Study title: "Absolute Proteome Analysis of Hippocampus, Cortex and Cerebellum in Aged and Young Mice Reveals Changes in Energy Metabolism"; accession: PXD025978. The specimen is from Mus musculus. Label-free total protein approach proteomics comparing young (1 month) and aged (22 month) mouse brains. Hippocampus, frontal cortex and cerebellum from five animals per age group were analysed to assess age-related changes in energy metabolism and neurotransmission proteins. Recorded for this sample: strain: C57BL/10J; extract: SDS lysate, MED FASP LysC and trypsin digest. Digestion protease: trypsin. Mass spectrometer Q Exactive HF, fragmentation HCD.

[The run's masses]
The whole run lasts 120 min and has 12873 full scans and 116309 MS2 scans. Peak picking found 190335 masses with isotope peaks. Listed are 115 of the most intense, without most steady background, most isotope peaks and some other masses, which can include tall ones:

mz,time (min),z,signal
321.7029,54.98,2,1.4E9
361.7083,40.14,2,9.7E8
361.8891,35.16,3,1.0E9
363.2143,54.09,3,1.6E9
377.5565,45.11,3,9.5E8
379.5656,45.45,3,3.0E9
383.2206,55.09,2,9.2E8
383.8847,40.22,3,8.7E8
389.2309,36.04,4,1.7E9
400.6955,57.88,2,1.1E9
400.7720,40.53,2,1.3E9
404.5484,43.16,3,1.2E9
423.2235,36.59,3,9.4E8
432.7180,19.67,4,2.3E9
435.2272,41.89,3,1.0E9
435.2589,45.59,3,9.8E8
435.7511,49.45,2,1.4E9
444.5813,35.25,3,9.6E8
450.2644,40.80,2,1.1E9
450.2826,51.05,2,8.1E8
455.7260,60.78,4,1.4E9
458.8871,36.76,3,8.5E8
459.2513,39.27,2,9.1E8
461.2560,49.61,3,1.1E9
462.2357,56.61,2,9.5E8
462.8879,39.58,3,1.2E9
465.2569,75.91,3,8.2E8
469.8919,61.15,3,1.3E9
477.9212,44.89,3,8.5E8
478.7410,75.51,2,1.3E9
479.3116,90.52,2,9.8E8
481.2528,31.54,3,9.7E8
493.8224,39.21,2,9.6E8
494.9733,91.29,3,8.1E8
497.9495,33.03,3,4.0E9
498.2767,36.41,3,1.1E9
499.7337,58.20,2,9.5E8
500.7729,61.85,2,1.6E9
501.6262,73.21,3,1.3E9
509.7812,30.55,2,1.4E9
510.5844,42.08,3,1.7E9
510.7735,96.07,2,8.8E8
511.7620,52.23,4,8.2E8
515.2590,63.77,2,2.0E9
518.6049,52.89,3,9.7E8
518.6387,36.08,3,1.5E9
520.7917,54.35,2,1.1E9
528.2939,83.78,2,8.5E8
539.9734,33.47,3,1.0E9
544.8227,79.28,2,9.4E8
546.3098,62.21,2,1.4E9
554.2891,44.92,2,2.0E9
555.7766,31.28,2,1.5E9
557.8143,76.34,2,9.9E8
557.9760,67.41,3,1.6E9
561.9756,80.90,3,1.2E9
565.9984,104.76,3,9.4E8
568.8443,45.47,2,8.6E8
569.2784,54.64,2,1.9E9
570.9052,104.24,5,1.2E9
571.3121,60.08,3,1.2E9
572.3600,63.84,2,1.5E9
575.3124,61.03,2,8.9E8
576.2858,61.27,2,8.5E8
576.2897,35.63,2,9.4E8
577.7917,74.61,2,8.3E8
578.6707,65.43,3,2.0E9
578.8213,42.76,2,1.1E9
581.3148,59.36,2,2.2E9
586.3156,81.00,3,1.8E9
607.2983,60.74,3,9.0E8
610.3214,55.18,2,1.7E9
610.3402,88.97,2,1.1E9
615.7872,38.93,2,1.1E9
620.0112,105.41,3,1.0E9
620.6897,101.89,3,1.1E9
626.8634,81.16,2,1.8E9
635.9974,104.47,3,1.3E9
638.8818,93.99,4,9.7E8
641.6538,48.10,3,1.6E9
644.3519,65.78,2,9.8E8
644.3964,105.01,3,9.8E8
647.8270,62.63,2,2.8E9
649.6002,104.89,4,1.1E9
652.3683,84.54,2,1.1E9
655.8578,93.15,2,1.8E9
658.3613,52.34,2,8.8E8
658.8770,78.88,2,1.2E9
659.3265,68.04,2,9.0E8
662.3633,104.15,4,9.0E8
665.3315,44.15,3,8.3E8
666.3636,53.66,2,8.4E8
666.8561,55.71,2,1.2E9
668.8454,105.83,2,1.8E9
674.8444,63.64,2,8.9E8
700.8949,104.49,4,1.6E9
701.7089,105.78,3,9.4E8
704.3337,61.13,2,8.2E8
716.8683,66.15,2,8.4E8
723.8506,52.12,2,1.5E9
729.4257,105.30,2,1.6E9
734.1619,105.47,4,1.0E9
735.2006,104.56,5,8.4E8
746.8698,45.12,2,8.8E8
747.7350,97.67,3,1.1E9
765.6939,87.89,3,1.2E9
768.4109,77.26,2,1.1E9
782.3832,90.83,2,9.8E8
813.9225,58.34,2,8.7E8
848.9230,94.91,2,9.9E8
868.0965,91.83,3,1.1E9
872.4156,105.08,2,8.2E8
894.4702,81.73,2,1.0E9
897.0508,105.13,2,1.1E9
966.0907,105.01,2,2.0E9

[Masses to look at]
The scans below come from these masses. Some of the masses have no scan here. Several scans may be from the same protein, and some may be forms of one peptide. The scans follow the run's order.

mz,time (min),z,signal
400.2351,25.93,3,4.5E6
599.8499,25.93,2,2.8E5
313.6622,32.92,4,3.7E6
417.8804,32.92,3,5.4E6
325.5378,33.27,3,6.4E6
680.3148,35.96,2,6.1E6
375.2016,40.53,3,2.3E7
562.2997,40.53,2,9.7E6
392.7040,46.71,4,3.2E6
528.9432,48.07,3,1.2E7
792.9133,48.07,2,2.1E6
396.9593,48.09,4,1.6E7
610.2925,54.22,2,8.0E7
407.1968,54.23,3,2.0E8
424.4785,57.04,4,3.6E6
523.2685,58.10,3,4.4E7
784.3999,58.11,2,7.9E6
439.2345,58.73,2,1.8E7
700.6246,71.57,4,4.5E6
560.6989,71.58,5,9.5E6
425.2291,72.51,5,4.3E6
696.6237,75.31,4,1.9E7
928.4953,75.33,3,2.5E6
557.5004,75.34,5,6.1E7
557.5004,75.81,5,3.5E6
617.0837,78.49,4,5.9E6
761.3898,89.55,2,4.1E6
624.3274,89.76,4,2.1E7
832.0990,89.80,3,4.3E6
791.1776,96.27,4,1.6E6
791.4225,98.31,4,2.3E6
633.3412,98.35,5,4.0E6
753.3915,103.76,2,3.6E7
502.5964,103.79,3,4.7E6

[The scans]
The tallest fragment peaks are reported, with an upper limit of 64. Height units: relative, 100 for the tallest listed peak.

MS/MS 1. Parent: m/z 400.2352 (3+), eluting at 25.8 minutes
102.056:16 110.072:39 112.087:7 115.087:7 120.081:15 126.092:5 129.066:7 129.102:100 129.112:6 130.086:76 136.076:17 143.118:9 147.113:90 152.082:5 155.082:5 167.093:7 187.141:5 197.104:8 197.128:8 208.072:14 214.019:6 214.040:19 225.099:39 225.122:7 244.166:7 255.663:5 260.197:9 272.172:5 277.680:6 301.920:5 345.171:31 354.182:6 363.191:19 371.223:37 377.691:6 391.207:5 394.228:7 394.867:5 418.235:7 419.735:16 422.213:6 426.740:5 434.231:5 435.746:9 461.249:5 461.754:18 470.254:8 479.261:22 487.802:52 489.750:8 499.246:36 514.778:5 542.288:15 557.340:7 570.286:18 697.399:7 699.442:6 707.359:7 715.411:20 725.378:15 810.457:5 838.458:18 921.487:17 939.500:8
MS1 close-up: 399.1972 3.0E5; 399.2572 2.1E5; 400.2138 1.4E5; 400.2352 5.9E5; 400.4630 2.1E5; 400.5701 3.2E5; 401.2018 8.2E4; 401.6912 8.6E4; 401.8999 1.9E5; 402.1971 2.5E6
Best candidate: SHARVSSLTLK, probability 0.98
From: Neural cell adhesion molecule 1 (Ncam1, P13595)
Labelled peaks: 110.072 imm H, 112.087 imm R-NH3, 129.102 y1-H2O, 129.112 imm R, 130.086 y1-NH3, 147.113 y1, 197.104 a2, 225.099 b2, 260.197 y2, 354.182 b7-H2O++, 363.191 b7++, 371.223 y10+++, 394.228 parent-H2O+++, 419.735 b8++, 434.231 b4-H2O, 461.249 b9-H2O++, 470.254 b9++, 487.802 y9++, 707.359 b7-H2O, 725.378 b7, 810.457 a8, 838.458 b8, 921.487 b9-H2O, 939.500 b9

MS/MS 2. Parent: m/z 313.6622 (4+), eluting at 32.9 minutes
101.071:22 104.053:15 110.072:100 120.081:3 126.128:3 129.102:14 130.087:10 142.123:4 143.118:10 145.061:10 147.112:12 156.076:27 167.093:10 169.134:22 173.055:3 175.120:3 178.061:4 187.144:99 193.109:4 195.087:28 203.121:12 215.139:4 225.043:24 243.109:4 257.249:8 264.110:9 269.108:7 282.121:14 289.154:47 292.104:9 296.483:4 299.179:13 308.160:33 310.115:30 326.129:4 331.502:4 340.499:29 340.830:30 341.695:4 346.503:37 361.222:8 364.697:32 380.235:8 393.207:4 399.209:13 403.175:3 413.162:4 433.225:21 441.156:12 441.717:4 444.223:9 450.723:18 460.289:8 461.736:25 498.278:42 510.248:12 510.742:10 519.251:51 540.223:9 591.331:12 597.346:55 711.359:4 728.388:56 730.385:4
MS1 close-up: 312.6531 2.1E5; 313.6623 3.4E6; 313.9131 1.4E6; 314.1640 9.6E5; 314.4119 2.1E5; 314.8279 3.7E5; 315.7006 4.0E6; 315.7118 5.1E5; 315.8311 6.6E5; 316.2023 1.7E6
Best candidate: TLDGHMVVRSH, probability 0.99
From: Neural cell adhesion molecule 1 (Ncam1, P13595)
Labelled peaks: 104.053 imm M, 110.072 imm H, 145.061 DG-CO internal, 156.076 y1, 167.093 GH-CO internal, 173.055 DG internal, 187.144 a2, 195.087 GH internal, 215.139 b2, 243.109 y2, 269.108 HM internal, 289.154 y7+++, 299.179 y5++, 308.160 y8+++, 310.115 DGH internal, 326.129 GHM internal, 346.503 y9+++, 364.697 y6++, 399.209 y3, 433.225 y7++, 441.156 DGHM internal, 461.736 y8++, 498.278 y4, 510.248 y9-H2O++, 510.742 y9-NH3++, 519.251 y9++, 597.346 y5, 711.359 y6-NH3, 728.388 y6

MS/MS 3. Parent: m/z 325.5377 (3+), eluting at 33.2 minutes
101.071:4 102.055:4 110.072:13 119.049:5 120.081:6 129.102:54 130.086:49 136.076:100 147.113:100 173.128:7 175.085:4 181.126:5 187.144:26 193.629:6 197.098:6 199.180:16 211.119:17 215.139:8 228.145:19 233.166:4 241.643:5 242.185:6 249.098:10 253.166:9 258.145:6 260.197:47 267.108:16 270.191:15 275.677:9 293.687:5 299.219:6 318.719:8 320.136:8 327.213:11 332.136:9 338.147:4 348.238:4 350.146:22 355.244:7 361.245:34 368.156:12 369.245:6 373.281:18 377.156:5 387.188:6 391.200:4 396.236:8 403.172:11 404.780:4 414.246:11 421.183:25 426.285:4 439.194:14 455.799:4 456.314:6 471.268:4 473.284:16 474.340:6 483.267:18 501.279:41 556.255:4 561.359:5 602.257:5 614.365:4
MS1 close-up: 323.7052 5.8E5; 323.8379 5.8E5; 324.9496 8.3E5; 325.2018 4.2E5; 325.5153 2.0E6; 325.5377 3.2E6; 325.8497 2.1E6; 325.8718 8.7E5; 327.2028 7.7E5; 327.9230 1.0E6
Against scan 1, the neutral mass is about 224.09 Da lighter. Recurring here: scan 1's y1 and y2. Moved by the same mass: that scan's b7 to 501.279 (b5 here), b8 to 614.365 (b6 here).
Best candidate: ARVSSLTLK, probability 0.99
From: Neural cell adhesion molecule 1 (Ncam1, P13595)
Labelled peaks: 129.102 y1-H2O, 130.086 y1-NH3, 147.113 y1, 181.126 y3++, 187.144 LT-CO internal, 211.119 b2-NH3, 215.139 LT internal, 228.145 b2, 242.185 y2-H2O, 260.197 y2, 299.219 a3, 327.213 b3, 361.245 y3, 396.236 b4-H2O, 414.246 b4, 456.314 y4-H2O, 473.284 a5, 483.267 b5-H2O, 501.279 b5, 561.359 y5, 614.365 b6

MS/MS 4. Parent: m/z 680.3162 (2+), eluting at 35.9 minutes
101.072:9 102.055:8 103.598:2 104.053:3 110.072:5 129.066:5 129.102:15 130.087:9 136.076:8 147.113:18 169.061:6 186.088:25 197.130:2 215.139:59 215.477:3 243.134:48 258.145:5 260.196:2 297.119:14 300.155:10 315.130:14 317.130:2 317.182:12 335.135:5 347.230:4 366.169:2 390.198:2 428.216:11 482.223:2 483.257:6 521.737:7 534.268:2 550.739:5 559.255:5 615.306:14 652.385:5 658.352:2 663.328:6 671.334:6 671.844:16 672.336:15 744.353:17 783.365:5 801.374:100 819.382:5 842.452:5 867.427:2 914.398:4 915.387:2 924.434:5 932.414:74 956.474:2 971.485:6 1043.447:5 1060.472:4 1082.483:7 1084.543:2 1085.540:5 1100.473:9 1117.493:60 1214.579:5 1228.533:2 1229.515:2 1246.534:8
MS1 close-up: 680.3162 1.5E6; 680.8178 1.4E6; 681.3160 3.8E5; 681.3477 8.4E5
Best candidate: LEGQMGED(-18.01)GNSIK, probability 0.65 / LEGQMGEDGNS(-18.01)IK, probability 0.05
From: Neural cell adhesion molecule 1 (Ncam1, P13595), if the peptide is right
Labelled peaks for the first candidate: 101.072 imm Q, 102.055 imm E, 104.053 imm M, 129.102 y1-H2O, 130.087 y1-NH3, 147.113 y1, 186.088 GQ internal, 215.139 a2, 243.134 b2, 260.196 y2, 297.119 EGQ-H2O internal, 300.155 b3, 315.130 EGQ internal, 317.130 GQM internal, 347.230 y3, 428.216 b4, 521.737 y10-H2O++, 550.739 y11-NH3++, 559.255 b5, 615.306 y6, 744.353 y7, 783.365 y8-H2O, 801.374 y8, 914.398 y9-H2O, 915.387 y9-NH3, 932.414 y9, 1043.447 y10-NH3, 1060.472 y10, 1100.473 y11-NH3, 1117.493 y11, 1228.533 y12-H2O, 1229.515 y12-NH3, 1246.534 y12

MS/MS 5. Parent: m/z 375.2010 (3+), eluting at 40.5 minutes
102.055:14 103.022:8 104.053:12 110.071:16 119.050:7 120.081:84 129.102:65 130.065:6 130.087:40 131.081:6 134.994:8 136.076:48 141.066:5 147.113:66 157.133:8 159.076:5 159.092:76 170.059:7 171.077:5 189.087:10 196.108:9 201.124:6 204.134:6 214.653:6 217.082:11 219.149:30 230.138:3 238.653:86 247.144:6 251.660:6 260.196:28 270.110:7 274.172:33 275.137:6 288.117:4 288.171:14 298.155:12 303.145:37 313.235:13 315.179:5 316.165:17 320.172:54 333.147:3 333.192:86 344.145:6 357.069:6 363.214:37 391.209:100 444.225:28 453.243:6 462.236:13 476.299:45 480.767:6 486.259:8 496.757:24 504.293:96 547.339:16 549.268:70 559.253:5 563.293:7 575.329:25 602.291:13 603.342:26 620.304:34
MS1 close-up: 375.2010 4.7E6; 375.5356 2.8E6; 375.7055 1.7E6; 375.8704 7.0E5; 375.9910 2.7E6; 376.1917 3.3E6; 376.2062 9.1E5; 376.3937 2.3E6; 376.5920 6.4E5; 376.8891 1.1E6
Best candidate: YRALASEWK, probability 0.99
From: Neural cell adhesion molecule 1 (Ncam1, P13595)
Labelled peaks: 102.055 imm E, 129.102 y1-H2O, 130.087 y1-NH3, 131.081 AS-CO internal, 136.076 imm Y, 141.066 AS-H2O internal, 147.113 y1, 159.076 AS internal, 159.092 imm W, 189.087 SE-CO internal, 196.108 b3++, 217.082 SE internal, 270.110 ASE-H2O internal, 275.137 y4++, 288.117 ASE internal, 288.171 b5++, 303.145 b2-NH3, 315.179 y2-H2O, 316.165 y2-NH3, 320.172 b2, 333.192 y2, 363.214 a3, 391.209 b3, 444.225 y3-H2O, 462.236 y3, 476.299 a4, 480.767 y8++, 504.293 b4, 547.339 a5, 549.268 y4, 575.329 b5, 602.291 y5-H2O, 620.304 y5

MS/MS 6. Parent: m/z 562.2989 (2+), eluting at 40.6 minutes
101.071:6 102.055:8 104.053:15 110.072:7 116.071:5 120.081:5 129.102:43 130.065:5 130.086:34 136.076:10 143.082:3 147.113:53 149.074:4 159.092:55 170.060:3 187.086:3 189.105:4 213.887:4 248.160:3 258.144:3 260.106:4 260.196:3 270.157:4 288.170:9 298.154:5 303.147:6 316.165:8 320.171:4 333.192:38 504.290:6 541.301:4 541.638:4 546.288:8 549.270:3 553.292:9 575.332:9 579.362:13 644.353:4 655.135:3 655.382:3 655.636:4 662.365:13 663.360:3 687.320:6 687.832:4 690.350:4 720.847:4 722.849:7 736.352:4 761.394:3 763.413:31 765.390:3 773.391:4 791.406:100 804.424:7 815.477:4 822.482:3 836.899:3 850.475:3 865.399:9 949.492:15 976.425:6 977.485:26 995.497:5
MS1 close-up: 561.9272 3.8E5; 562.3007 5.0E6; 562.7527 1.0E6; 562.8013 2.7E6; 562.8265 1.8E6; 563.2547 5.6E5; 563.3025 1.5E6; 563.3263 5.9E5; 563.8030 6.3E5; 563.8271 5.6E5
Same neutral mass as scan 5, at another charge and at about the same time. Recurring here: scan 5's b2, b4, b5, b5++, y1, y2 and y4.
Best candidate: YRALASEWK, probability 0.99
From: Neural cell adhesion molecule 1 (Ncam1, P13595)
Labelled peaks: 102.055 imm E, 129.102 y1-H2O, 130.086 y1-NH3, 136.076 imm Y, 147.113 y1, 159.092 imm W, 288.170 b5++, 303.147 b2-NH3, 316.165 y2-NH3, 320.171 b2, 333.192 y2, 504.290 b4, 549.270 y4, 553.292 parent-H2O++, 575.332 b5, 644.353 b6-H2O, 662.365 b6, 763.413 a7, 773.391 b7-H2O, 791.406 b7, 804.424 y7, 949.492 a8, 977.485 b8

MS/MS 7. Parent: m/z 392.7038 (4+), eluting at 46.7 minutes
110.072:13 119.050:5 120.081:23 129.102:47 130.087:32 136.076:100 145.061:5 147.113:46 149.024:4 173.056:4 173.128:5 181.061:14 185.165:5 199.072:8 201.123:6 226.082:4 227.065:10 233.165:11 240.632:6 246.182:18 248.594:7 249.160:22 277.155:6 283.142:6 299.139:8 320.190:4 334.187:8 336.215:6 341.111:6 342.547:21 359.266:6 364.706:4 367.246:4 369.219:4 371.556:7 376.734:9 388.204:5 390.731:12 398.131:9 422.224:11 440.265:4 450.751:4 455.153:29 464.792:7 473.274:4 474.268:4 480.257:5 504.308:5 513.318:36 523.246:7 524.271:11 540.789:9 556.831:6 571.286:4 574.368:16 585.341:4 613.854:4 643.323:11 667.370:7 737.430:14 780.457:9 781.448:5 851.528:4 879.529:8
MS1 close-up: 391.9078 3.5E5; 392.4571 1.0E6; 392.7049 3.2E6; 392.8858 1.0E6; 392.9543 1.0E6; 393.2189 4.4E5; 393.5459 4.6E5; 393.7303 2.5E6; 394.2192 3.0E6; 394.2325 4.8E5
Best candidate: (-17.03)-QDDGGSPIRHYLVK, probability 0.99
From: Neural cell adhesion molecule 1 (Ncam1, P13595)
Labelled peaks: 110.072 imm H, 129.102 y1-H2O, 130.087 y1-NH3, 136.076 imm Y, 145.061 GS internal, 147.113 y1, 173.056 DG internal, 199.072 a2, 227.065 b2, 246.182 y2, 249.160 YL-CO internal, 277.155 YL internal, 342.547 y8+++, 359.266 y3, 367.246 PIR internal, 371.556 y9+++, 388.204 parent-H2O++++, 464.792 y7++, 504.308 PIRH internal, 513.318 y8++, 556.831 y9++, 585.341 y10++, 613.854 y11++, 667.370 PIRHY internal, 780.457 PIRHYL internal

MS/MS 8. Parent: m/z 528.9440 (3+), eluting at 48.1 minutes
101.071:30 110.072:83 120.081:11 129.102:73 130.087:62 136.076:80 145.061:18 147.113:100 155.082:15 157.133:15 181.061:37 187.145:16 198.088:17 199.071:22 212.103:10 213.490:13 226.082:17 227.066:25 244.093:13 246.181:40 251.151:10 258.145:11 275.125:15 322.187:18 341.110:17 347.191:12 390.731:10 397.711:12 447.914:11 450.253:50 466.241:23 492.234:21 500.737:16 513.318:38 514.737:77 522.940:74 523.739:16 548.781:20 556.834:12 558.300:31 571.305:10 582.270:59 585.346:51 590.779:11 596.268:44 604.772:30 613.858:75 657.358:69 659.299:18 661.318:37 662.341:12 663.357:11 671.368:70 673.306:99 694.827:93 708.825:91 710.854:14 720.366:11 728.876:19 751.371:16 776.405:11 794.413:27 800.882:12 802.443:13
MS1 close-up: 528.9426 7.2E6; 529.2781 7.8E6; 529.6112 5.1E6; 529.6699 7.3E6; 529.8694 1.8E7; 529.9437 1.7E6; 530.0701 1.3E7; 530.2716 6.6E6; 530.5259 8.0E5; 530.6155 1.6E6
Relative to scan 7, the neutral mass is about 17.02 Da heavier. Recurring here: that scan's y1, y2, y8++, y9++, y10++ and y11++. Shifted by that mass: that scan's b2 to 244.093.
Best candidate: QDDGGSPIRHYLVK, probability 0.99
From: Neural cell adhesion molecule 1 (Ncam1, P13595)
Labelled peaks: 101.071 a1, 110.072 imm H, 129.102 y1-H2O, 130.087 y1-NH3, 136.076 imm Y, 145.061 GS internal, 147.113 y1, 226.082 b2-H2O, 227.066 b2-NH3, 244.093 b2, 246.181 y2, 341.110 b3-H2O, 447.914 y12+++, 513.318 y8++, 522.940 parent-H2O+++, 523.739 b10-NH3++, 556.834 y9++, 585.346 y10++, 604.772 b11-H2O++, 613.858 y11++, 661.318 b12-H2O++, 671.368 y12++, 710.854 b13-H2O++, 720.366 y13-NH3++, 728.876 y13++

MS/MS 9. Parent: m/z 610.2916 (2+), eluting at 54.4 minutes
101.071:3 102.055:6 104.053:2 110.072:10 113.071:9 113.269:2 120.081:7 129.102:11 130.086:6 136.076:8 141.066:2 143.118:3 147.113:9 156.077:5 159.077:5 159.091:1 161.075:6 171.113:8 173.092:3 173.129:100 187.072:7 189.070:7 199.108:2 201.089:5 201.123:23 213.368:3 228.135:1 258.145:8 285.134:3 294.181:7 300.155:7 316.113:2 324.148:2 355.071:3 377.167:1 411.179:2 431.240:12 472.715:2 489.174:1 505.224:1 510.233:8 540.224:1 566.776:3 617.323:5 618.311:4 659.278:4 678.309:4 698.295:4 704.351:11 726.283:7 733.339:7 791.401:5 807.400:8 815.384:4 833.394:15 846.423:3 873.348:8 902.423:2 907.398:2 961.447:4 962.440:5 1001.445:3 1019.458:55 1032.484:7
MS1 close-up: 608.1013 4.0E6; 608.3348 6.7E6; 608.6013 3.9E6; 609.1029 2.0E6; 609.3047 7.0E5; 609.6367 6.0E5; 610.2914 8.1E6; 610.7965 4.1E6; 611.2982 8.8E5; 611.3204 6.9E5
Best candidate: SLGEESWHFK, probability 0.99
From: Neural cell adhesion molecule 1 (Ncam1, P13595)
Labelled peaks: 102.055 imm E, 110.072 imm H, 120.081 imm F, 129.102 y1-H2O, 130.086 y1-NH3, 143.118 LG-CO internal, 147.113 y1, 159.077 GE-CO internal, 159.091 imm W, 171.113 LG internal, 173.129 a2, 187.072 GE internal, 201.123 b2, 258.145 b3, 285.134 HF internal, 294.181 y2, 300.155 LGE internal, 316.113 GEE internal, 324.148 WH internal, 411.179 SWH internal, 431.240 y3, 472.715 y7-H2O++, 510.233 y8++, 566.776 y9++, 617.323 y4, 704.351 y5, 815.384 y6-H2O, 833.394 y6, 962.440 y7, 1001.445 y8-H2O, 1019.458 y8
Probable second peptide in the scan: GMADIDIQDDK/2 at m/z 610.78, with 189.070 b2, 377.167 y3, 505.224 y4, 618.311 y5, 733.339 y6, 846.423 y7, 961.447 y8, 1032.484 y9

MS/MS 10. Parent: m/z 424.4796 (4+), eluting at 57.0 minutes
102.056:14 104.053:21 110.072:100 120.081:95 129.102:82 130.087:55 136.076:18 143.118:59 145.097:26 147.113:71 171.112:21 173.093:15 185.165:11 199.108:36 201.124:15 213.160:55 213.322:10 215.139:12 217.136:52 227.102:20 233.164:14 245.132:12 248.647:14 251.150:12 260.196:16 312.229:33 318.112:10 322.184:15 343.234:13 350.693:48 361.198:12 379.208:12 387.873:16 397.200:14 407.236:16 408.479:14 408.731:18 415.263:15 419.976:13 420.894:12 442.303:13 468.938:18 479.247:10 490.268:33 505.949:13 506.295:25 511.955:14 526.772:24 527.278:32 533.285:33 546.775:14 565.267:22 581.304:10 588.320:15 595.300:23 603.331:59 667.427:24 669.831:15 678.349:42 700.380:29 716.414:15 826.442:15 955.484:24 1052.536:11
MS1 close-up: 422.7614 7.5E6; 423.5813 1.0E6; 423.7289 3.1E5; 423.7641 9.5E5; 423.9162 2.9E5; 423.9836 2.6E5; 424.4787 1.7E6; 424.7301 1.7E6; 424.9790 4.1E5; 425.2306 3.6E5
Best candidate: PEIRLPSGSDHVM(+15.99)LK, probability 0.99
From: Neural cell adhesion molecule 1 (Ncam1, P13595)
Labelled peaks: 102.056 imm E, 104.053 imm M, 110.072 imm H, 129.102 y1-H2O, 130.087 y1-NH3, 147.113 y1, 199.108 a2, 227.102 b2, 248.647 b4++, 260.196 y2, 322.184 y5++, 343.234 y3-CH4SO, 397.200 b11+++, 407.236 y3, 408.479 parent-CH4SO++++, 408.731 parent-CH4SO++++ isotope, 419.976 parent-H2O++++, 442.303 y4-CH4SO, 490.268 y13+++, 506.295 y4, 526.772 b10++, 527.278 b10++ isotope, 533.285 y14+++, 595.300 b11++, 678.349 y12++, 1052.536 b10

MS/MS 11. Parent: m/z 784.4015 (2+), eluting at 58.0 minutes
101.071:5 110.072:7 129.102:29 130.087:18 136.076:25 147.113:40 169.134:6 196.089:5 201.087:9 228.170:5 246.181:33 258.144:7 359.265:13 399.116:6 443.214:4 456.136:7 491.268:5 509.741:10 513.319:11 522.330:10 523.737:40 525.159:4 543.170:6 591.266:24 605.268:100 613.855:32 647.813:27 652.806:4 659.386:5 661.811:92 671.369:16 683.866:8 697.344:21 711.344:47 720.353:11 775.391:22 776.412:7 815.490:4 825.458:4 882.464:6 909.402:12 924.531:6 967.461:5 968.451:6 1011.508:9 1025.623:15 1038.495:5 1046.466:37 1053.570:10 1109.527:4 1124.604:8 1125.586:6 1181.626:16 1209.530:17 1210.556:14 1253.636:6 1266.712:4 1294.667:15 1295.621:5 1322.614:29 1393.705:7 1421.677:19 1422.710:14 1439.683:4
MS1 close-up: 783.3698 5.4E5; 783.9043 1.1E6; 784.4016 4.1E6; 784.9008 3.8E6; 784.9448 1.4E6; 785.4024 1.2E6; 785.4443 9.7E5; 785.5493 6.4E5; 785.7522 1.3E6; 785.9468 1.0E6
Same neutral mass as scan 7, at another charge, but 11 min later. Recurring here: that scan's y1, y2, y3, y8++ and y11++.
Best candidate: (-17.03)-QDDGGSPIRHYLVK, probability 0.99
From: Neural cell adhesion molecule 1 (Ncam1, P13595)
Labelled peaks: 101.071 imm Q, 110.072 imm H, 129.102 y1-H2O, 130.087 y1-NH3, 136.076 imm Y, 147.113 y1, 228.170 y2-H2O, 246.181 y2, 359.265 y3, 399.116 b4, 456.136 b5, 513.319 y8++, 522.330 y4, 523.737 b10++, 525.159 b6-H2O, 543.170 b6, 605.268 b11++, 613.855 y11++, 652.806 b12-H2O++, 659.386 y5, 661.811 b12++, 671.369 y12++, 711.344 b13++, 775.391 parent-H2O++, 815.490 y6, 909.402 b9, 1025.623 y8, 1046.466 b10, 1209.530 b11, 1322.614 b12, 1421.677 b13

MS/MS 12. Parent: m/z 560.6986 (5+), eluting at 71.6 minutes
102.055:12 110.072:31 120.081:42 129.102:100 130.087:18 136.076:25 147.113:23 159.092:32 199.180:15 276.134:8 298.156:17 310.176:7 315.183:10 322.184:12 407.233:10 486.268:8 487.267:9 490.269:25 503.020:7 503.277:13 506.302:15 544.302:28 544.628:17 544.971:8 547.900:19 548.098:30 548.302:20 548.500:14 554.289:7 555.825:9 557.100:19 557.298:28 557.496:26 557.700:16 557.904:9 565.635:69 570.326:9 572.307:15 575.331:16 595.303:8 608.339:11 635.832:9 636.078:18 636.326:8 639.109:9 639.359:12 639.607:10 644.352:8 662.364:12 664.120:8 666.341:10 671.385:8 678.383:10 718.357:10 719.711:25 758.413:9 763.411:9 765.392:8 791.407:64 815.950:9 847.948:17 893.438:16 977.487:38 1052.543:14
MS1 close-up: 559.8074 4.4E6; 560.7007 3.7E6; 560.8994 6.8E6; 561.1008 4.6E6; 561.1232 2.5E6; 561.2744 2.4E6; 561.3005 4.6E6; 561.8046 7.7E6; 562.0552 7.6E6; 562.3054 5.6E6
Compared with scan 10, the neutral mass is about 1104.57 Da heavier. The peaks in common include scan 10's y1, y3, y4, y5++ and y13+++. Moved by the same mass, divided by the ion's charge: scan 10's b11+++ to 765.392 (b20+++ here).
Best candidate: YRALASEWKPEIRLPSGSDHVM(+15.99)LK, probability 0.90
From: Neural cell adhesion molecule 1 (Ncam1, P13595)
Labelled peaks: 102.055 imm E, 110.072 imm H, 129.102 y1-H2O, 130.087 y1-NH3, 136.076 imm Y, 147.113 y1, 159.092 imm W, 315.183 WK internal, 322.184 y5++, 407.233 y3, 487.267 b4-NH3, 490.269 y13+++, 506.302 y4, 547.900 parent-CH4SO^5, 548.098 parent-CH4SO^5 isotope, 548.302 parent-CH4SO^5 2nd isotope, 548.500 parent-CH4SO^5 3rd isotope, 557.100 parent-H2O^5, 557.298 parent-NH3^5, 557.496 parent-NH3^5 isotope, 557.700 parent-NH3^5 2nd isotope, 557.904 parent-NH3^5 3rd isotope, 565.635 y15+++, 575.331 b5, 608.339 y16+++, 644.352 b6-H2O, 662.364 b6, 666.341 b11++, 719.711 b19+++, 763.411 a7, 765.392 b20+++, 791.407 b7, 815.950 y15-CH4SO++, 847.948 y15++, 977.487 b8

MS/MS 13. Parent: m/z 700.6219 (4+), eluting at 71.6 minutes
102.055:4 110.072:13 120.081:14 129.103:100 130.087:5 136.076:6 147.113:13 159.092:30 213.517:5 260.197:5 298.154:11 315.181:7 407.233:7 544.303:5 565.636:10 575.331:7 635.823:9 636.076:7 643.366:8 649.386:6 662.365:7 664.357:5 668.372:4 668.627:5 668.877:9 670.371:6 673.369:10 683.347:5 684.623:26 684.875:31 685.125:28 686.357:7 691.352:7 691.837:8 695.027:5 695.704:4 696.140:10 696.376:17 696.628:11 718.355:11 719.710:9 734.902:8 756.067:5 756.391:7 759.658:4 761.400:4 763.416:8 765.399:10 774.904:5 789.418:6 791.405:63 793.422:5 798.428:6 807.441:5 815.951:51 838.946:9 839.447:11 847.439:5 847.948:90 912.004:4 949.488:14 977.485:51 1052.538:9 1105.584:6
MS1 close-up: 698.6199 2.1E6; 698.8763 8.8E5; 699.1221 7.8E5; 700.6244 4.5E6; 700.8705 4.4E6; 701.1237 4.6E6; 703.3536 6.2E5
The same neutral mass as scan 12, at another charge and at about the same time. Shared peaks include scan 12's b7, b8, b19+++, b20+++, y1, y3, y15++ and y15+++.
Best candidate: YRALASEWKPEIRLPSGSDHVM(+15.99)LK, probability 0.90
From: Neural cell adhesion molecule 1 (Ncam1, P13595)
Labelled peaks: 102.055 imm E, 110.072 imm H, 129.103 y1-H2O, 130.087 y1-NH3, 136.076 imm Y, 147.113 y1, 159.092 imm W, 260.197 y2, 315.181 WK internal, 407.233 y3, 565.636 y15+++, 575.331 b5, 643.366 y5, 662.365 b6, 670.371 y17+++, 684.623 parent-CH4SO++++, 684.875 parent-CH4SO++++ isotope, 685.125 parent-CH4SO++++ 2nd isotope, 696.376 parent-NH3++++, 696.628 parent-NH3++++ isotope, 719.710 b19+++, 734.902 y13++, 763.416 a7, 765.399 b20+++, 791.405 b7, 798.428 b21+++, 815.951 y15-CH4SO++, 838.946 y15-H2O++, 839.447 y15-NH3++, 847.439 b22+++, 847.948 y15++, 912.004 y16++, 949.488 a8, 977.485 b8, 1105.584 b9

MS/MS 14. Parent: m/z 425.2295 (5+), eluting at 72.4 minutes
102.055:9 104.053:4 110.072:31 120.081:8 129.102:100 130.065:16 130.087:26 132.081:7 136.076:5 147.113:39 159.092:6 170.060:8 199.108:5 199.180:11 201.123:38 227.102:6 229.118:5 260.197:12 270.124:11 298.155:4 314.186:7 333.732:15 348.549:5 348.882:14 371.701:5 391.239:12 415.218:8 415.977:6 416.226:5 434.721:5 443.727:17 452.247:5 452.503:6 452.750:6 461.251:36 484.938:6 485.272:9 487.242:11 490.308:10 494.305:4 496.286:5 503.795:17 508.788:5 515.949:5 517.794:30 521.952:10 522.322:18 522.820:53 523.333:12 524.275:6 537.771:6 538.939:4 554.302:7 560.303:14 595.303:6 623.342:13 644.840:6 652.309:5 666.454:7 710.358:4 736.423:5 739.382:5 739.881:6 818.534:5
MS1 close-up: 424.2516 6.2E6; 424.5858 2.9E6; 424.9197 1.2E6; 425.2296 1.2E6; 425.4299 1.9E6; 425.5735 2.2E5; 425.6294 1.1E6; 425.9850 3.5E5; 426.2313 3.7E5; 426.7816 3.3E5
Best candidate: EWKPEIRLPSGSDHVMLK, probability 0.99
From: Neural cell adhesion molecule 1 (Ncam1, P13595)
Labelled peaks: 102.055 a1, 104.053 imm M, 110.072 imm H, 129.102 y1-H2O, 130.087 y1-NH3, 147.113 y1, 159.092 imm W, 260.197 y2, 314.186 y5++, 371.701 y6++, 391.239 y3, 415.218 y7++, 416.226 a3, 434.721 y8-H2O++, 443.727 y8++, 461.251 b7-H2O++, 484.938 y13+++, 485.272 y13+++ isotope, 487.242 y9++, 490.308 y4, 496.286 PEIR internal, 517.794 b8-H2O++, 560.303 y15+++, 652.309 b5-H2O, 739.382 b13-H2O++, 739.881 b13-H2O++ isotope

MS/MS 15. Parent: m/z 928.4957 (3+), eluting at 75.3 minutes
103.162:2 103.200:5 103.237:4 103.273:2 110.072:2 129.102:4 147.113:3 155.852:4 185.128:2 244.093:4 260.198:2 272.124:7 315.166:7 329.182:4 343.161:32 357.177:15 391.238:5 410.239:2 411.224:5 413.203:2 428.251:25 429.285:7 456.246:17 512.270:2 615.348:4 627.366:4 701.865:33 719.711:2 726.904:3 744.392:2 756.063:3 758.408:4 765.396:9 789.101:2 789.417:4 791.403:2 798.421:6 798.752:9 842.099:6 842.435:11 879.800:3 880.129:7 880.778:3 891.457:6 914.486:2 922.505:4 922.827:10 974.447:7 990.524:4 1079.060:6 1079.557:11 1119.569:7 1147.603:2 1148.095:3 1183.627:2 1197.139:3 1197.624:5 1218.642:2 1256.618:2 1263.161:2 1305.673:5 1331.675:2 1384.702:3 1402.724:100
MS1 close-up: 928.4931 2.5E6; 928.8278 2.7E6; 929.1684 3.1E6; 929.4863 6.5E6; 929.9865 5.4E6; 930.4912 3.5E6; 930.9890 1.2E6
Compared with scan 12, this peptide measures about 15.99 Da lighter. Shared peaks include scan 12's b7 and y1. Moved by the same mass: that scan's y3 to 391.238.
Best candidate: YRALASEWKPEIRLPSGSDHVMLK, probability 0.90
From: Neural cell adhesion molecule 1 (Ncam1, P13595)
Labelled peaks: 110.072 imm H, 129.102 y1-H2O, 147.113 y1, 260.198 y2, 391.238 y3, 627.366 y5, 726.904 y13++, 791.403 b7, 922.827 parent-NH3+++, 1079.060 b19++, 1079.557 b19++ isotope, 1331.675 b11
Probable second peptide in the scan: VGDAIPSVEVFEGEPGKK/2 at m/z 929.49, with 272.124 b3, 343.161 b4, 429.285 y4, 456.246 b5, 615.348 y6, 744.392 y7, 891.457 y8, 990.524 y9, 1119.569 y10, 1218.642 y11, 1305.673 y12, 1402.724 y13

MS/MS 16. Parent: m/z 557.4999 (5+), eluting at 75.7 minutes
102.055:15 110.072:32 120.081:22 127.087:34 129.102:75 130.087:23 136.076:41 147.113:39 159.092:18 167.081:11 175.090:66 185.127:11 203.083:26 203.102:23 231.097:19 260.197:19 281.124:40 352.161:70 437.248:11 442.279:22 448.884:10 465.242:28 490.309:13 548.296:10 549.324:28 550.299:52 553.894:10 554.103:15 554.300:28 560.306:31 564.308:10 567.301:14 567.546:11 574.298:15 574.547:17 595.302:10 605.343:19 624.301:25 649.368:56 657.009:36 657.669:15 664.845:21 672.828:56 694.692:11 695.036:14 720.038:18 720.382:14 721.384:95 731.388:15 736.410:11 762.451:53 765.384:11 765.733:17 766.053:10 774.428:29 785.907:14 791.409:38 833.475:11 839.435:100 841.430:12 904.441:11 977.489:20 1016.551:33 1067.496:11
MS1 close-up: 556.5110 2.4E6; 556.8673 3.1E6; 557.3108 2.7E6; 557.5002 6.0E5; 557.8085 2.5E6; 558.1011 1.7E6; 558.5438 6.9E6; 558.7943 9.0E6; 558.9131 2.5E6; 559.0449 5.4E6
The same neutral mass as scan 15, at another charge and at about the same time. Recurring here: scan 15's b7, y1 and y2.
Best candidate: YRALASEWKPEIRLPSGSDHVMLK, probability 0.90
From: Neural cell adhesion molecule 1 (Ncam1, P13595)
Labelled peaks: 102.055 imm E, 110.072 imm H, 129.102 y1-H2O, 130.087 y1-NH3, 136.076 imm Y, 147.113 y1, 159.092 imm W, 260.197 y2, 490.309 y4, 553.894 parent-H2O^5, 554.103 parent-NH3^5, 554.300 parent-NH3^5 isotope, 560.306 y15+++, 791.409 b7, 977.489 b8

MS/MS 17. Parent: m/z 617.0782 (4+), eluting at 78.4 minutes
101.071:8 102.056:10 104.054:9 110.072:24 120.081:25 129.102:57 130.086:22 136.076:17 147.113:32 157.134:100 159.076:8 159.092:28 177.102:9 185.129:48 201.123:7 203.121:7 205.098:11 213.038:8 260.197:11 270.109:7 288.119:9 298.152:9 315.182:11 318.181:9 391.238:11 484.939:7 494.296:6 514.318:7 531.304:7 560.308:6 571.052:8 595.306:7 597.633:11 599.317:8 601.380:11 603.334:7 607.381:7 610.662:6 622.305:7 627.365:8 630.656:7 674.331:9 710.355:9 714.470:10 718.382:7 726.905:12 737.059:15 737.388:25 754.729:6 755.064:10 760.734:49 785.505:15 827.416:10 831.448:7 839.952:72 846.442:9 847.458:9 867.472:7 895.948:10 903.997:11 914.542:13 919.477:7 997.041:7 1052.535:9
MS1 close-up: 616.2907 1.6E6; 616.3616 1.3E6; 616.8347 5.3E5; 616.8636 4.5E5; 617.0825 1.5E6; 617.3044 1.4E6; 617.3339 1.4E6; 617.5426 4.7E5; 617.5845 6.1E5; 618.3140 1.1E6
Best candidate: ALASEWKPEIRLPSGSDHVMLK at M+1, probability 0.90
From: Neural cell adhesion molecule 1 (Ncam1, P13595)
Labelled peaks: 102.056 imm E, 104.054 imm M, 110.072 imm H, 129.102 y1-H2O, 130.086 y1-NH3, 147.113 y1, 157.134 a2, 159.076 AS internal, 159.092 imm W, 185.129 b2, 260.197 y2, 270.109 ASE-H2O internal, 288.119 ASE internal, 315.182 WK internal, 391.238 y3, 484.939 y13+++, 560.308 y15+++, 627.365 y5, 726.905 y13++, 737.059 y19+++, 737.388 y19+++ isotope, 760.734 y20+++, 839.952 y15++, 903.997 y16++, 919.477 b17++, 997.041 y17++

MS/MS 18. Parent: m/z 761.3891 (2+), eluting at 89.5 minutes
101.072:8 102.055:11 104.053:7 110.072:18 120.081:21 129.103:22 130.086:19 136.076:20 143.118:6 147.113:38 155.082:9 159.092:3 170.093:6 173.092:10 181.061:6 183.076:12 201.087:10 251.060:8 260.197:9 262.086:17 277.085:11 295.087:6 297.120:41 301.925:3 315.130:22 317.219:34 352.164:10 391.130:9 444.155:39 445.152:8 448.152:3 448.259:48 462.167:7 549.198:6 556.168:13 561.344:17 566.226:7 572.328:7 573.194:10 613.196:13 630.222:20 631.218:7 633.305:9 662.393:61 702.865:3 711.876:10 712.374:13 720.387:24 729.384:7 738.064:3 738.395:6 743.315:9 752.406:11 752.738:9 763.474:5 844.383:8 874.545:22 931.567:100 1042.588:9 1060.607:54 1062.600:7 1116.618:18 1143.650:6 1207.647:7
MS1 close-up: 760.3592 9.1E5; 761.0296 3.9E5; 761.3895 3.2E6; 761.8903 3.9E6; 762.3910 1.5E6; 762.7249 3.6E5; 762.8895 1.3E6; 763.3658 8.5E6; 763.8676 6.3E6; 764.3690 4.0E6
Best candidate: EANM(+15.99)EGIVTIMGLK, probability 0.99
From: Neural cell adhesion molecule 1 (Ncam1, P13595)
Labelled peaks: 102.055 a1, 104.053 imm M, 129.103 y1-H2O, 130.086 y1-NH3, 147.113 y1, 173.092 a2, 183.076 b2-H2O, 201.087 b2, 260.197 y2, 262.086 NM(+15.99) internal, 277.085 M(+15.99)E internal, 297.120 b3-H2O, 315.130 b3, 317.219 y3, 391.130 NM(+15.99)E internal, 444.155 b4-H2O, 448.152 NM(+15.99)EG internal, 448.259 y4, 462.167 b4, 561.344 y5, 573.194 b5-H2O, 630.222 b6-H2O, 662.393 y6, 729.384 parent-CH4SO++, 874.545 y8, 931.567 y9, 1060.607 y10, 1143.650 y11-CH4SO, 1207.647 y11

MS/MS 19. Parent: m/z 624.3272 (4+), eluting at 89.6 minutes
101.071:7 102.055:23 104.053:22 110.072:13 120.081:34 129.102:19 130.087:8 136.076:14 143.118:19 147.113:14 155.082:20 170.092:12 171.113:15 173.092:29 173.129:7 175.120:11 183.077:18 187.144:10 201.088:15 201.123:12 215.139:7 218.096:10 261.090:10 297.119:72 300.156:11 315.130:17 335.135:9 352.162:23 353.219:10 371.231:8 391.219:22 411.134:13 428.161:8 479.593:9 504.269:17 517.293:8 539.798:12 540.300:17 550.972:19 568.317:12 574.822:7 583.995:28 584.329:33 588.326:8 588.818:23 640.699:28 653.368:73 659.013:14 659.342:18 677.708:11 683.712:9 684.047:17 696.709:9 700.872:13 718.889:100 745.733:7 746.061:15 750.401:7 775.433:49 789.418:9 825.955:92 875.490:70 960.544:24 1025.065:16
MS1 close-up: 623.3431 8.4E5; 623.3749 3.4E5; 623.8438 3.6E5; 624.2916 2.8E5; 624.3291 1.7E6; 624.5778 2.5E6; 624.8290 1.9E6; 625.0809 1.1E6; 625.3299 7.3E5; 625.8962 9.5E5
Best candidate: EANMEGIVTIMGLKPETRYSVR, probability 0.99
From: Neural cell adhesion molecule 1 (Ncam1, P13595)
Labelled peaks: 102.055 a1, 104.053 imm M, 136.076 imm Y, 143.118 GI-CO internal, 171.113 GI internal, 173.092 a2, 173.129 VT-CO internal, 175.120 y1, 183.077 b2-H2O, 187.144 TI-CO internal, 201.088 b2, 201.123 VT internal, 215.139 TI internal, 261.090 ME internal, 297.119 b3-H2O, 300.156 EGI internal, 315.130 b3, 371.231 GIVT internal, 391.219 y6++, 428.161 b4-H2O, 479.593 y12+++, 504.269 y8++, 517.293 y13+++, 550.972 y14+++, 568.317 y9++, 583.995 y15+++, 584.329 y15+++ isotope, 640.699 y17+++, 653.368 y11++, 683.712 y18+++, 684.047 y18+++ isotope, 718.889 y12++, 775.433 y13++, 825.955 y14++, 875.490 y15++, 960.544 y17++, 1025.065 y18++

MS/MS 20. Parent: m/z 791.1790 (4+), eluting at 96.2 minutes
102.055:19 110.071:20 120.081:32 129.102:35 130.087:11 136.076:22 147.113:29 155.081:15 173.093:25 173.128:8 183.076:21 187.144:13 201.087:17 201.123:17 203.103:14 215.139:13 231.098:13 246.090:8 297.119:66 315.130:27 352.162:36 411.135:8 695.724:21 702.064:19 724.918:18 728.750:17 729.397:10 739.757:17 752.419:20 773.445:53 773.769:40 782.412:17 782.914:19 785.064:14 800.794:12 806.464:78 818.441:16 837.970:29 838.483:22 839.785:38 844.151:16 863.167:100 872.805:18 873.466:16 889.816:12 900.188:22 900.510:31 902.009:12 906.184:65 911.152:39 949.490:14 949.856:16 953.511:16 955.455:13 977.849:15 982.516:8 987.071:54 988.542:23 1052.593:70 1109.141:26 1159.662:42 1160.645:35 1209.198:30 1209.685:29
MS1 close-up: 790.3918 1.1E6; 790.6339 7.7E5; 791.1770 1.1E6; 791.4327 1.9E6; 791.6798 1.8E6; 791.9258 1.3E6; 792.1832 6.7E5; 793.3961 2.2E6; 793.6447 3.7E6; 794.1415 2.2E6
Compared with scan 19, this peptide measures about 667.41 Da heavier. Shared peaks include that scan's b2 and b3. Moved by the same mass, divided by the ion's charge: that scan's y6++ to 724.918 (y13++ here), y8++ to 837.970 (y15++ here), y9++ to 902.009 (y16++ here), y11++ to 987.071 (y18++ here), y12++ to 1052.593 (y19++ here).
Best candidate: EANMEGIVTIMGLKPETRYSVRLAALNGK, probability 0.99
From: Neural cell adhesion molecule 1 (Ncam1, P13595)
Labelled peaks: 102.055 a1, 129.102 y1-H2O, 130.087 y1-NH3, 136.076 imm Y, 147.113 y1, 173.093 a2, 173.128 VT-CO internal, 183.076 b2-H2O, 187.144 TI-CO internal, 201.087 b2, 201.123 VT internal, 203.103 ET-CO internal, 215.139 TI internal, 231.098 ET internal, 246.090 NM internal, 297.119 b3-H2O, 315.130 b3, 702.064 y19+++, 724.918 y13++, 739.757 y20+++, 773.445 y21+++, 806.464 y22+++, 837.970 y15++, 844.151 y23+++, 863.167 y24+++, 902.009 y16++, 906.184 y25+++, 911.152 b25+++, 949.856 y26+++, 987.071 y18++, 1052.593 y19++, 1109.141 y20++, 1159.662 y21++, 1209.198 y22++

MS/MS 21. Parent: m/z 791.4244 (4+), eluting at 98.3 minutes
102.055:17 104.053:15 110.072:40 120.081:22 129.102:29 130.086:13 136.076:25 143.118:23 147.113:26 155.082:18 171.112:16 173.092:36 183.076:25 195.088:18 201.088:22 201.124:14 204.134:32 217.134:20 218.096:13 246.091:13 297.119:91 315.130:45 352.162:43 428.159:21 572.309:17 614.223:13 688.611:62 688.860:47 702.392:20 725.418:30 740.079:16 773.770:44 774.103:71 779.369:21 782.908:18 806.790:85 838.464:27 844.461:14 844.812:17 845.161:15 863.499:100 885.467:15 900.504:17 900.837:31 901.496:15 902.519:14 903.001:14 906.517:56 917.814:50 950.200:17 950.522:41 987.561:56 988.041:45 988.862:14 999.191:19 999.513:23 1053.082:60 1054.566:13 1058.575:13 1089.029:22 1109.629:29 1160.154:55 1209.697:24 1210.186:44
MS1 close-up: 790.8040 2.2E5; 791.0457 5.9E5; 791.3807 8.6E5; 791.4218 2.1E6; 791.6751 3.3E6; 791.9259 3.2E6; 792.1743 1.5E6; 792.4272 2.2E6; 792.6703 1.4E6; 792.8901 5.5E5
Compared with scan 20, the neutral mass is about 0.98 Da heavier. Recurring here: that scan's b2, b3 and y1. Shifted by that mass, divided by the ion's charge: that scan's y13++ to 725.418, y15++ to 838.464, y16++ to 902.519, y18++ to 987.561, y19++ to 1053.082.
Best candidate: EANMEGIVTIMGLKPETRYSVRLAALN(+0.98)GK, probability 0.90
From: Neural cell adhesion molecule 1 (Ncam1, P13595)
Labelled peaks: 102.055 a1, 104.053 imm M, 129.102 y1-H2O, 130.086 y1-NH3, 136.076 imm Y, 143.118 GI-CO internal, 147.113 y1, 171.112 GI internal, 173.092 a2, 183.076 b2-H2O, 201.088 b2, 201.124 VT internal, 204.134 y2, 218.096 NM-CO internal, 246.091 NM internal, 297.119 b3-H2O, 315.130 b3, 428.159 b4-H2O, 614.223 b6-H2O, 702.392 y19+++, 725.418 y13++, 740.079 y20+++, 773.770 y21+++, 774.103 y21+++ isotope, 806.790 y22+++, 838.464 y15++, 863.499 y24+++, 902.519 y16++, 906.517 y25+++, 950.200 y26+++, 950.522 y17-NH3++, 987.561 y18++, 1053.082 y19++, 1109.629 y20++, 1160.154 y21++, 1209.697 y22++

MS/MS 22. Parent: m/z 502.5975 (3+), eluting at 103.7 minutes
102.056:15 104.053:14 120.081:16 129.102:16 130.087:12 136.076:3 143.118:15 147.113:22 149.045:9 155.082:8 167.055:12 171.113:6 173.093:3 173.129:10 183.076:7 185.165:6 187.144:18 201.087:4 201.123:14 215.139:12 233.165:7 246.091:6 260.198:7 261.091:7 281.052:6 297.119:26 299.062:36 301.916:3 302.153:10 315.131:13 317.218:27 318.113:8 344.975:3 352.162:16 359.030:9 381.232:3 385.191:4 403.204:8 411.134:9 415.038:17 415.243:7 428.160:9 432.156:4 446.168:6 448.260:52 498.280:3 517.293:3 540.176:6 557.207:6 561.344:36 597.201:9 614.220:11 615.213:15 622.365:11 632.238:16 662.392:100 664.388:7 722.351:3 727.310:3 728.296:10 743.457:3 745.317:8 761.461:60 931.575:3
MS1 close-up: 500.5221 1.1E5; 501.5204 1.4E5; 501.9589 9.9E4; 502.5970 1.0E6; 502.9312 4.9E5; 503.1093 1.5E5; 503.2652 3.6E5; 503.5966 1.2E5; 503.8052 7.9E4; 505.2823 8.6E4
Relative to scan 18, the neutral mass is about 15.99 Da lighter. Recurring here: scan 18's b3, y1, y2, y3, y4, y5, y6 and y9. Shifted by that mass: scan 18's b4 to 446.168.
Best candidate: EANMEGIVTIMGLK, probability 0.99
From: Neural cell adhesion molecule 1 (Ncam1, P13595)
Labelled peaks: 102.056 a1, 104.053 imm M, 129.102 y1-H2O, 130.087 y1-NH3, 143.118 GI-CO internal, 147.113 y1, 171.113 GI internal, 173.093 a2, 173.129 VT-CO internal, 183.076 b2-H2O, 187.144 TI-CO internal, 201.087 b2, 201.123 VT internal, 215.139 TI internal, 246.091 NM internal, 260.198 y2, 261.091 ME internal, 297.119 b3-H2O, 302.153 IMG internal, 315.131 b3, 317.218 y3, 318.113 MEG internal, 381.232 y7++, 403.204 TIMG internal, 428.160 b4-H2O, 432.156 NMEG internal, 446.168 b4, 448.260 y4, 557.207 b5-H2O, 561.344 y5, 614.220 b6-H2O, 615.213 b6-NH3, 632.238 b6, 662.392 y6, 727.310 b7-H2O, 728.296 b7-NH3, 743.457 y7-H2O, 745.317 b7, 761.461 y7, 931.575 y9

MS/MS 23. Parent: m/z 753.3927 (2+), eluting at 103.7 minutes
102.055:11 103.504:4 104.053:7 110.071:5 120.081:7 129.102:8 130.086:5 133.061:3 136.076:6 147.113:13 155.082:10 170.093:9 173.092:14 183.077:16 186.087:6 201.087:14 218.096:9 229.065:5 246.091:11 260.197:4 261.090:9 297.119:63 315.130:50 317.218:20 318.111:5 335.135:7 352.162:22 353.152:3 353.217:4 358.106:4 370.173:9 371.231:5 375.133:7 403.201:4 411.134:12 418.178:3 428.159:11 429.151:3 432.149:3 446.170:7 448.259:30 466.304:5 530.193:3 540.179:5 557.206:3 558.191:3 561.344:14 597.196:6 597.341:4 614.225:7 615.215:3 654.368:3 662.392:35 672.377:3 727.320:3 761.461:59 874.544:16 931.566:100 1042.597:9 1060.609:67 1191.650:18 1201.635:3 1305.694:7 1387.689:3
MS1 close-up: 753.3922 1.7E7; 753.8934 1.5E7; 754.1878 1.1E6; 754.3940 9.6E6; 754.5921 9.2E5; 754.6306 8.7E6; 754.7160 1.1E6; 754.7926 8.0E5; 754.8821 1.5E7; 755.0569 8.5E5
The same neutral mass as scan 22, in a different charge state and at about the same time. Recurring here: that scan's y1, y2, y3, y4, y5, y6, y7 and y9.
Best candidate: EANMEGIVTIMGLK, probability 0.99
From: Neural cell adhesion molecule 1 (Ncam1, P13595)
Labelled peaks: 102.055 a1, 104.053 imm M, 129.102 y1-H2O, 130.086 y1-NH3, 147.113 y1, 173.092 a2, 183.077 b2-H2O, 186.087 AN internal, 201.087 b2, 218.096 NM-CO internal, 246.091 NM internal, 260.197 y2, 261.090 ME internal, 297.119 b3-H2O, 315.130 b3, 317.218 y3, 318.111 MEG internal, 371.231 GIVT internal, 375.133 NME internal, 403.201 TIMG internal, 418.178 a4, 428.159 b4-H2O, 446.170 b4, 448.259 y4, 557.206 b5-H2O, 558.191 b5-NH3, 561.344 y5, 614.225 b6-H2O, 662.392 y6, 761.461 y7, 874.544 y8, 931.566 y9, 1042.597 y10-H2O, 1060.609 y10, 1191.650 y11, 1305.694 y12

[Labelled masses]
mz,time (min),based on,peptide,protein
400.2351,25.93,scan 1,SHARVSSLTLK,Ncam1
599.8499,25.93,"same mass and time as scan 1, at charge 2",SHARVSSLTLK,Ncam1
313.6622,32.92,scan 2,TLDGHMVVRSH,Ncam1
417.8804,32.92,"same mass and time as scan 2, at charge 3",TLDGHMVVRSH,Ncam1
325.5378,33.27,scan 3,ARVSSLTLK,Ncam1
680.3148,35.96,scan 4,LEGQMGED(-18.01)GNSIK (uncertain),"Ncam1, if the peptide is right"
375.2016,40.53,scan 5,YRALASEWK,Ncam1
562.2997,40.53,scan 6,YRALASEWK,Ncam1
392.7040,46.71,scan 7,(-17.03)-QDDGGSPIRHYLVK,Ncam1
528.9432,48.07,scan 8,QDDGGSPIRHYLVK,Ncam1
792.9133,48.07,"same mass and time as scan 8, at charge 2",QDDGGSPIRHYLVK,Ncam1
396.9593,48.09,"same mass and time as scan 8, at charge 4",QDDGGSPIRHYLVK,Ncam1
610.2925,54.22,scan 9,SLGEESWHFK,Ncam1
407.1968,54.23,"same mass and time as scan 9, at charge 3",SLGEESWHFK,Ncam1
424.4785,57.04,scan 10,PEIRLPSGSDHVM(+15.99)LK,Ncam1
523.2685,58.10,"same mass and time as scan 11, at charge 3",(-17.03)-QDDGGSPIRHYLVK,Ncam1
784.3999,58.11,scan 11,(-17.03)-QDDGGSPIRHYLVK,Ncam1
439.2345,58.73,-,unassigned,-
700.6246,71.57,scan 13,YRALASEWKPEIRLPSGSDHVM(+15.99)LK,Ncam1
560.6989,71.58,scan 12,YRALASEWKPEIRLPSGSDHVM(+15.99)LK,Ncam1
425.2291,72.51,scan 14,EWKPEIRLPSGSDHVMLK,Ncam1
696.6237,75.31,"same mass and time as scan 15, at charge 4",YRALASEWKPEIRLPSGSDHVMLK,Ncam1
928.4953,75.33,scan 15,YRALASEWKPEIRLPSGSDHVMLK,Ncam1
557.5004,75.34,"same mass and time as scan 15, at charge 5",YRALASEWKPEIRLPSGSDHVMLK,Ncam1
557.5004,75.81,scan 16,YRALASEWKPEIRLPSGSDHVMLK,Ncam1
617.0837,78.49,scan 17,ALASEWKPEIRLPSGSDHVMLK at M+1,Ncam1
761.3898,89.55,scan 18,EANM(+15.99)EGIVTIMGLK,Ncam1
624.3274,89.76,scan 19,EANMEGIVTIMGLKPETRYSVR,Ncam1
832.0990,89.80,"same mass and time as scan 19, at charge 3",EANMEGIVTIMGLKPETRYSVR,Ncam1
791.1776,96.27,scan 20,EANMEGIVTIMGLKPETRYSVRLAALNGK,Ncam1
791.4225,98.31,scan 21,EANMEGIVTIMGLKPETRYSVRLAALN(+0.98)GK,Ncam1
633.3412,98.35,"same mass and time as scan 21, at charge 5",EANMEGIVTIMGLKPETRYSVRLAALN(+0.98)GK,Ncam1
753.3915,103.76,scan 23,EANMEGIVTIMGLK,Ncam1
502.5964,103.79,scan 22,EANMEGIVTIMGLK,Ncam1

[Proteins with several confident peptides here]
- Scans 1, 2, 3, 5, 6, 7, 8, 9, 10, 11, 12, 13, 14, 15, 16, 17, 18, 19, 20, 21, 22 and 23: 13 peptides of Neural cell adhesion molecule 1 (Ncam1, P13595). These scans cover residues 355-374, 540-549, 555-583 and 625-662 of its 1115 residues. Scan 4 may belong here too.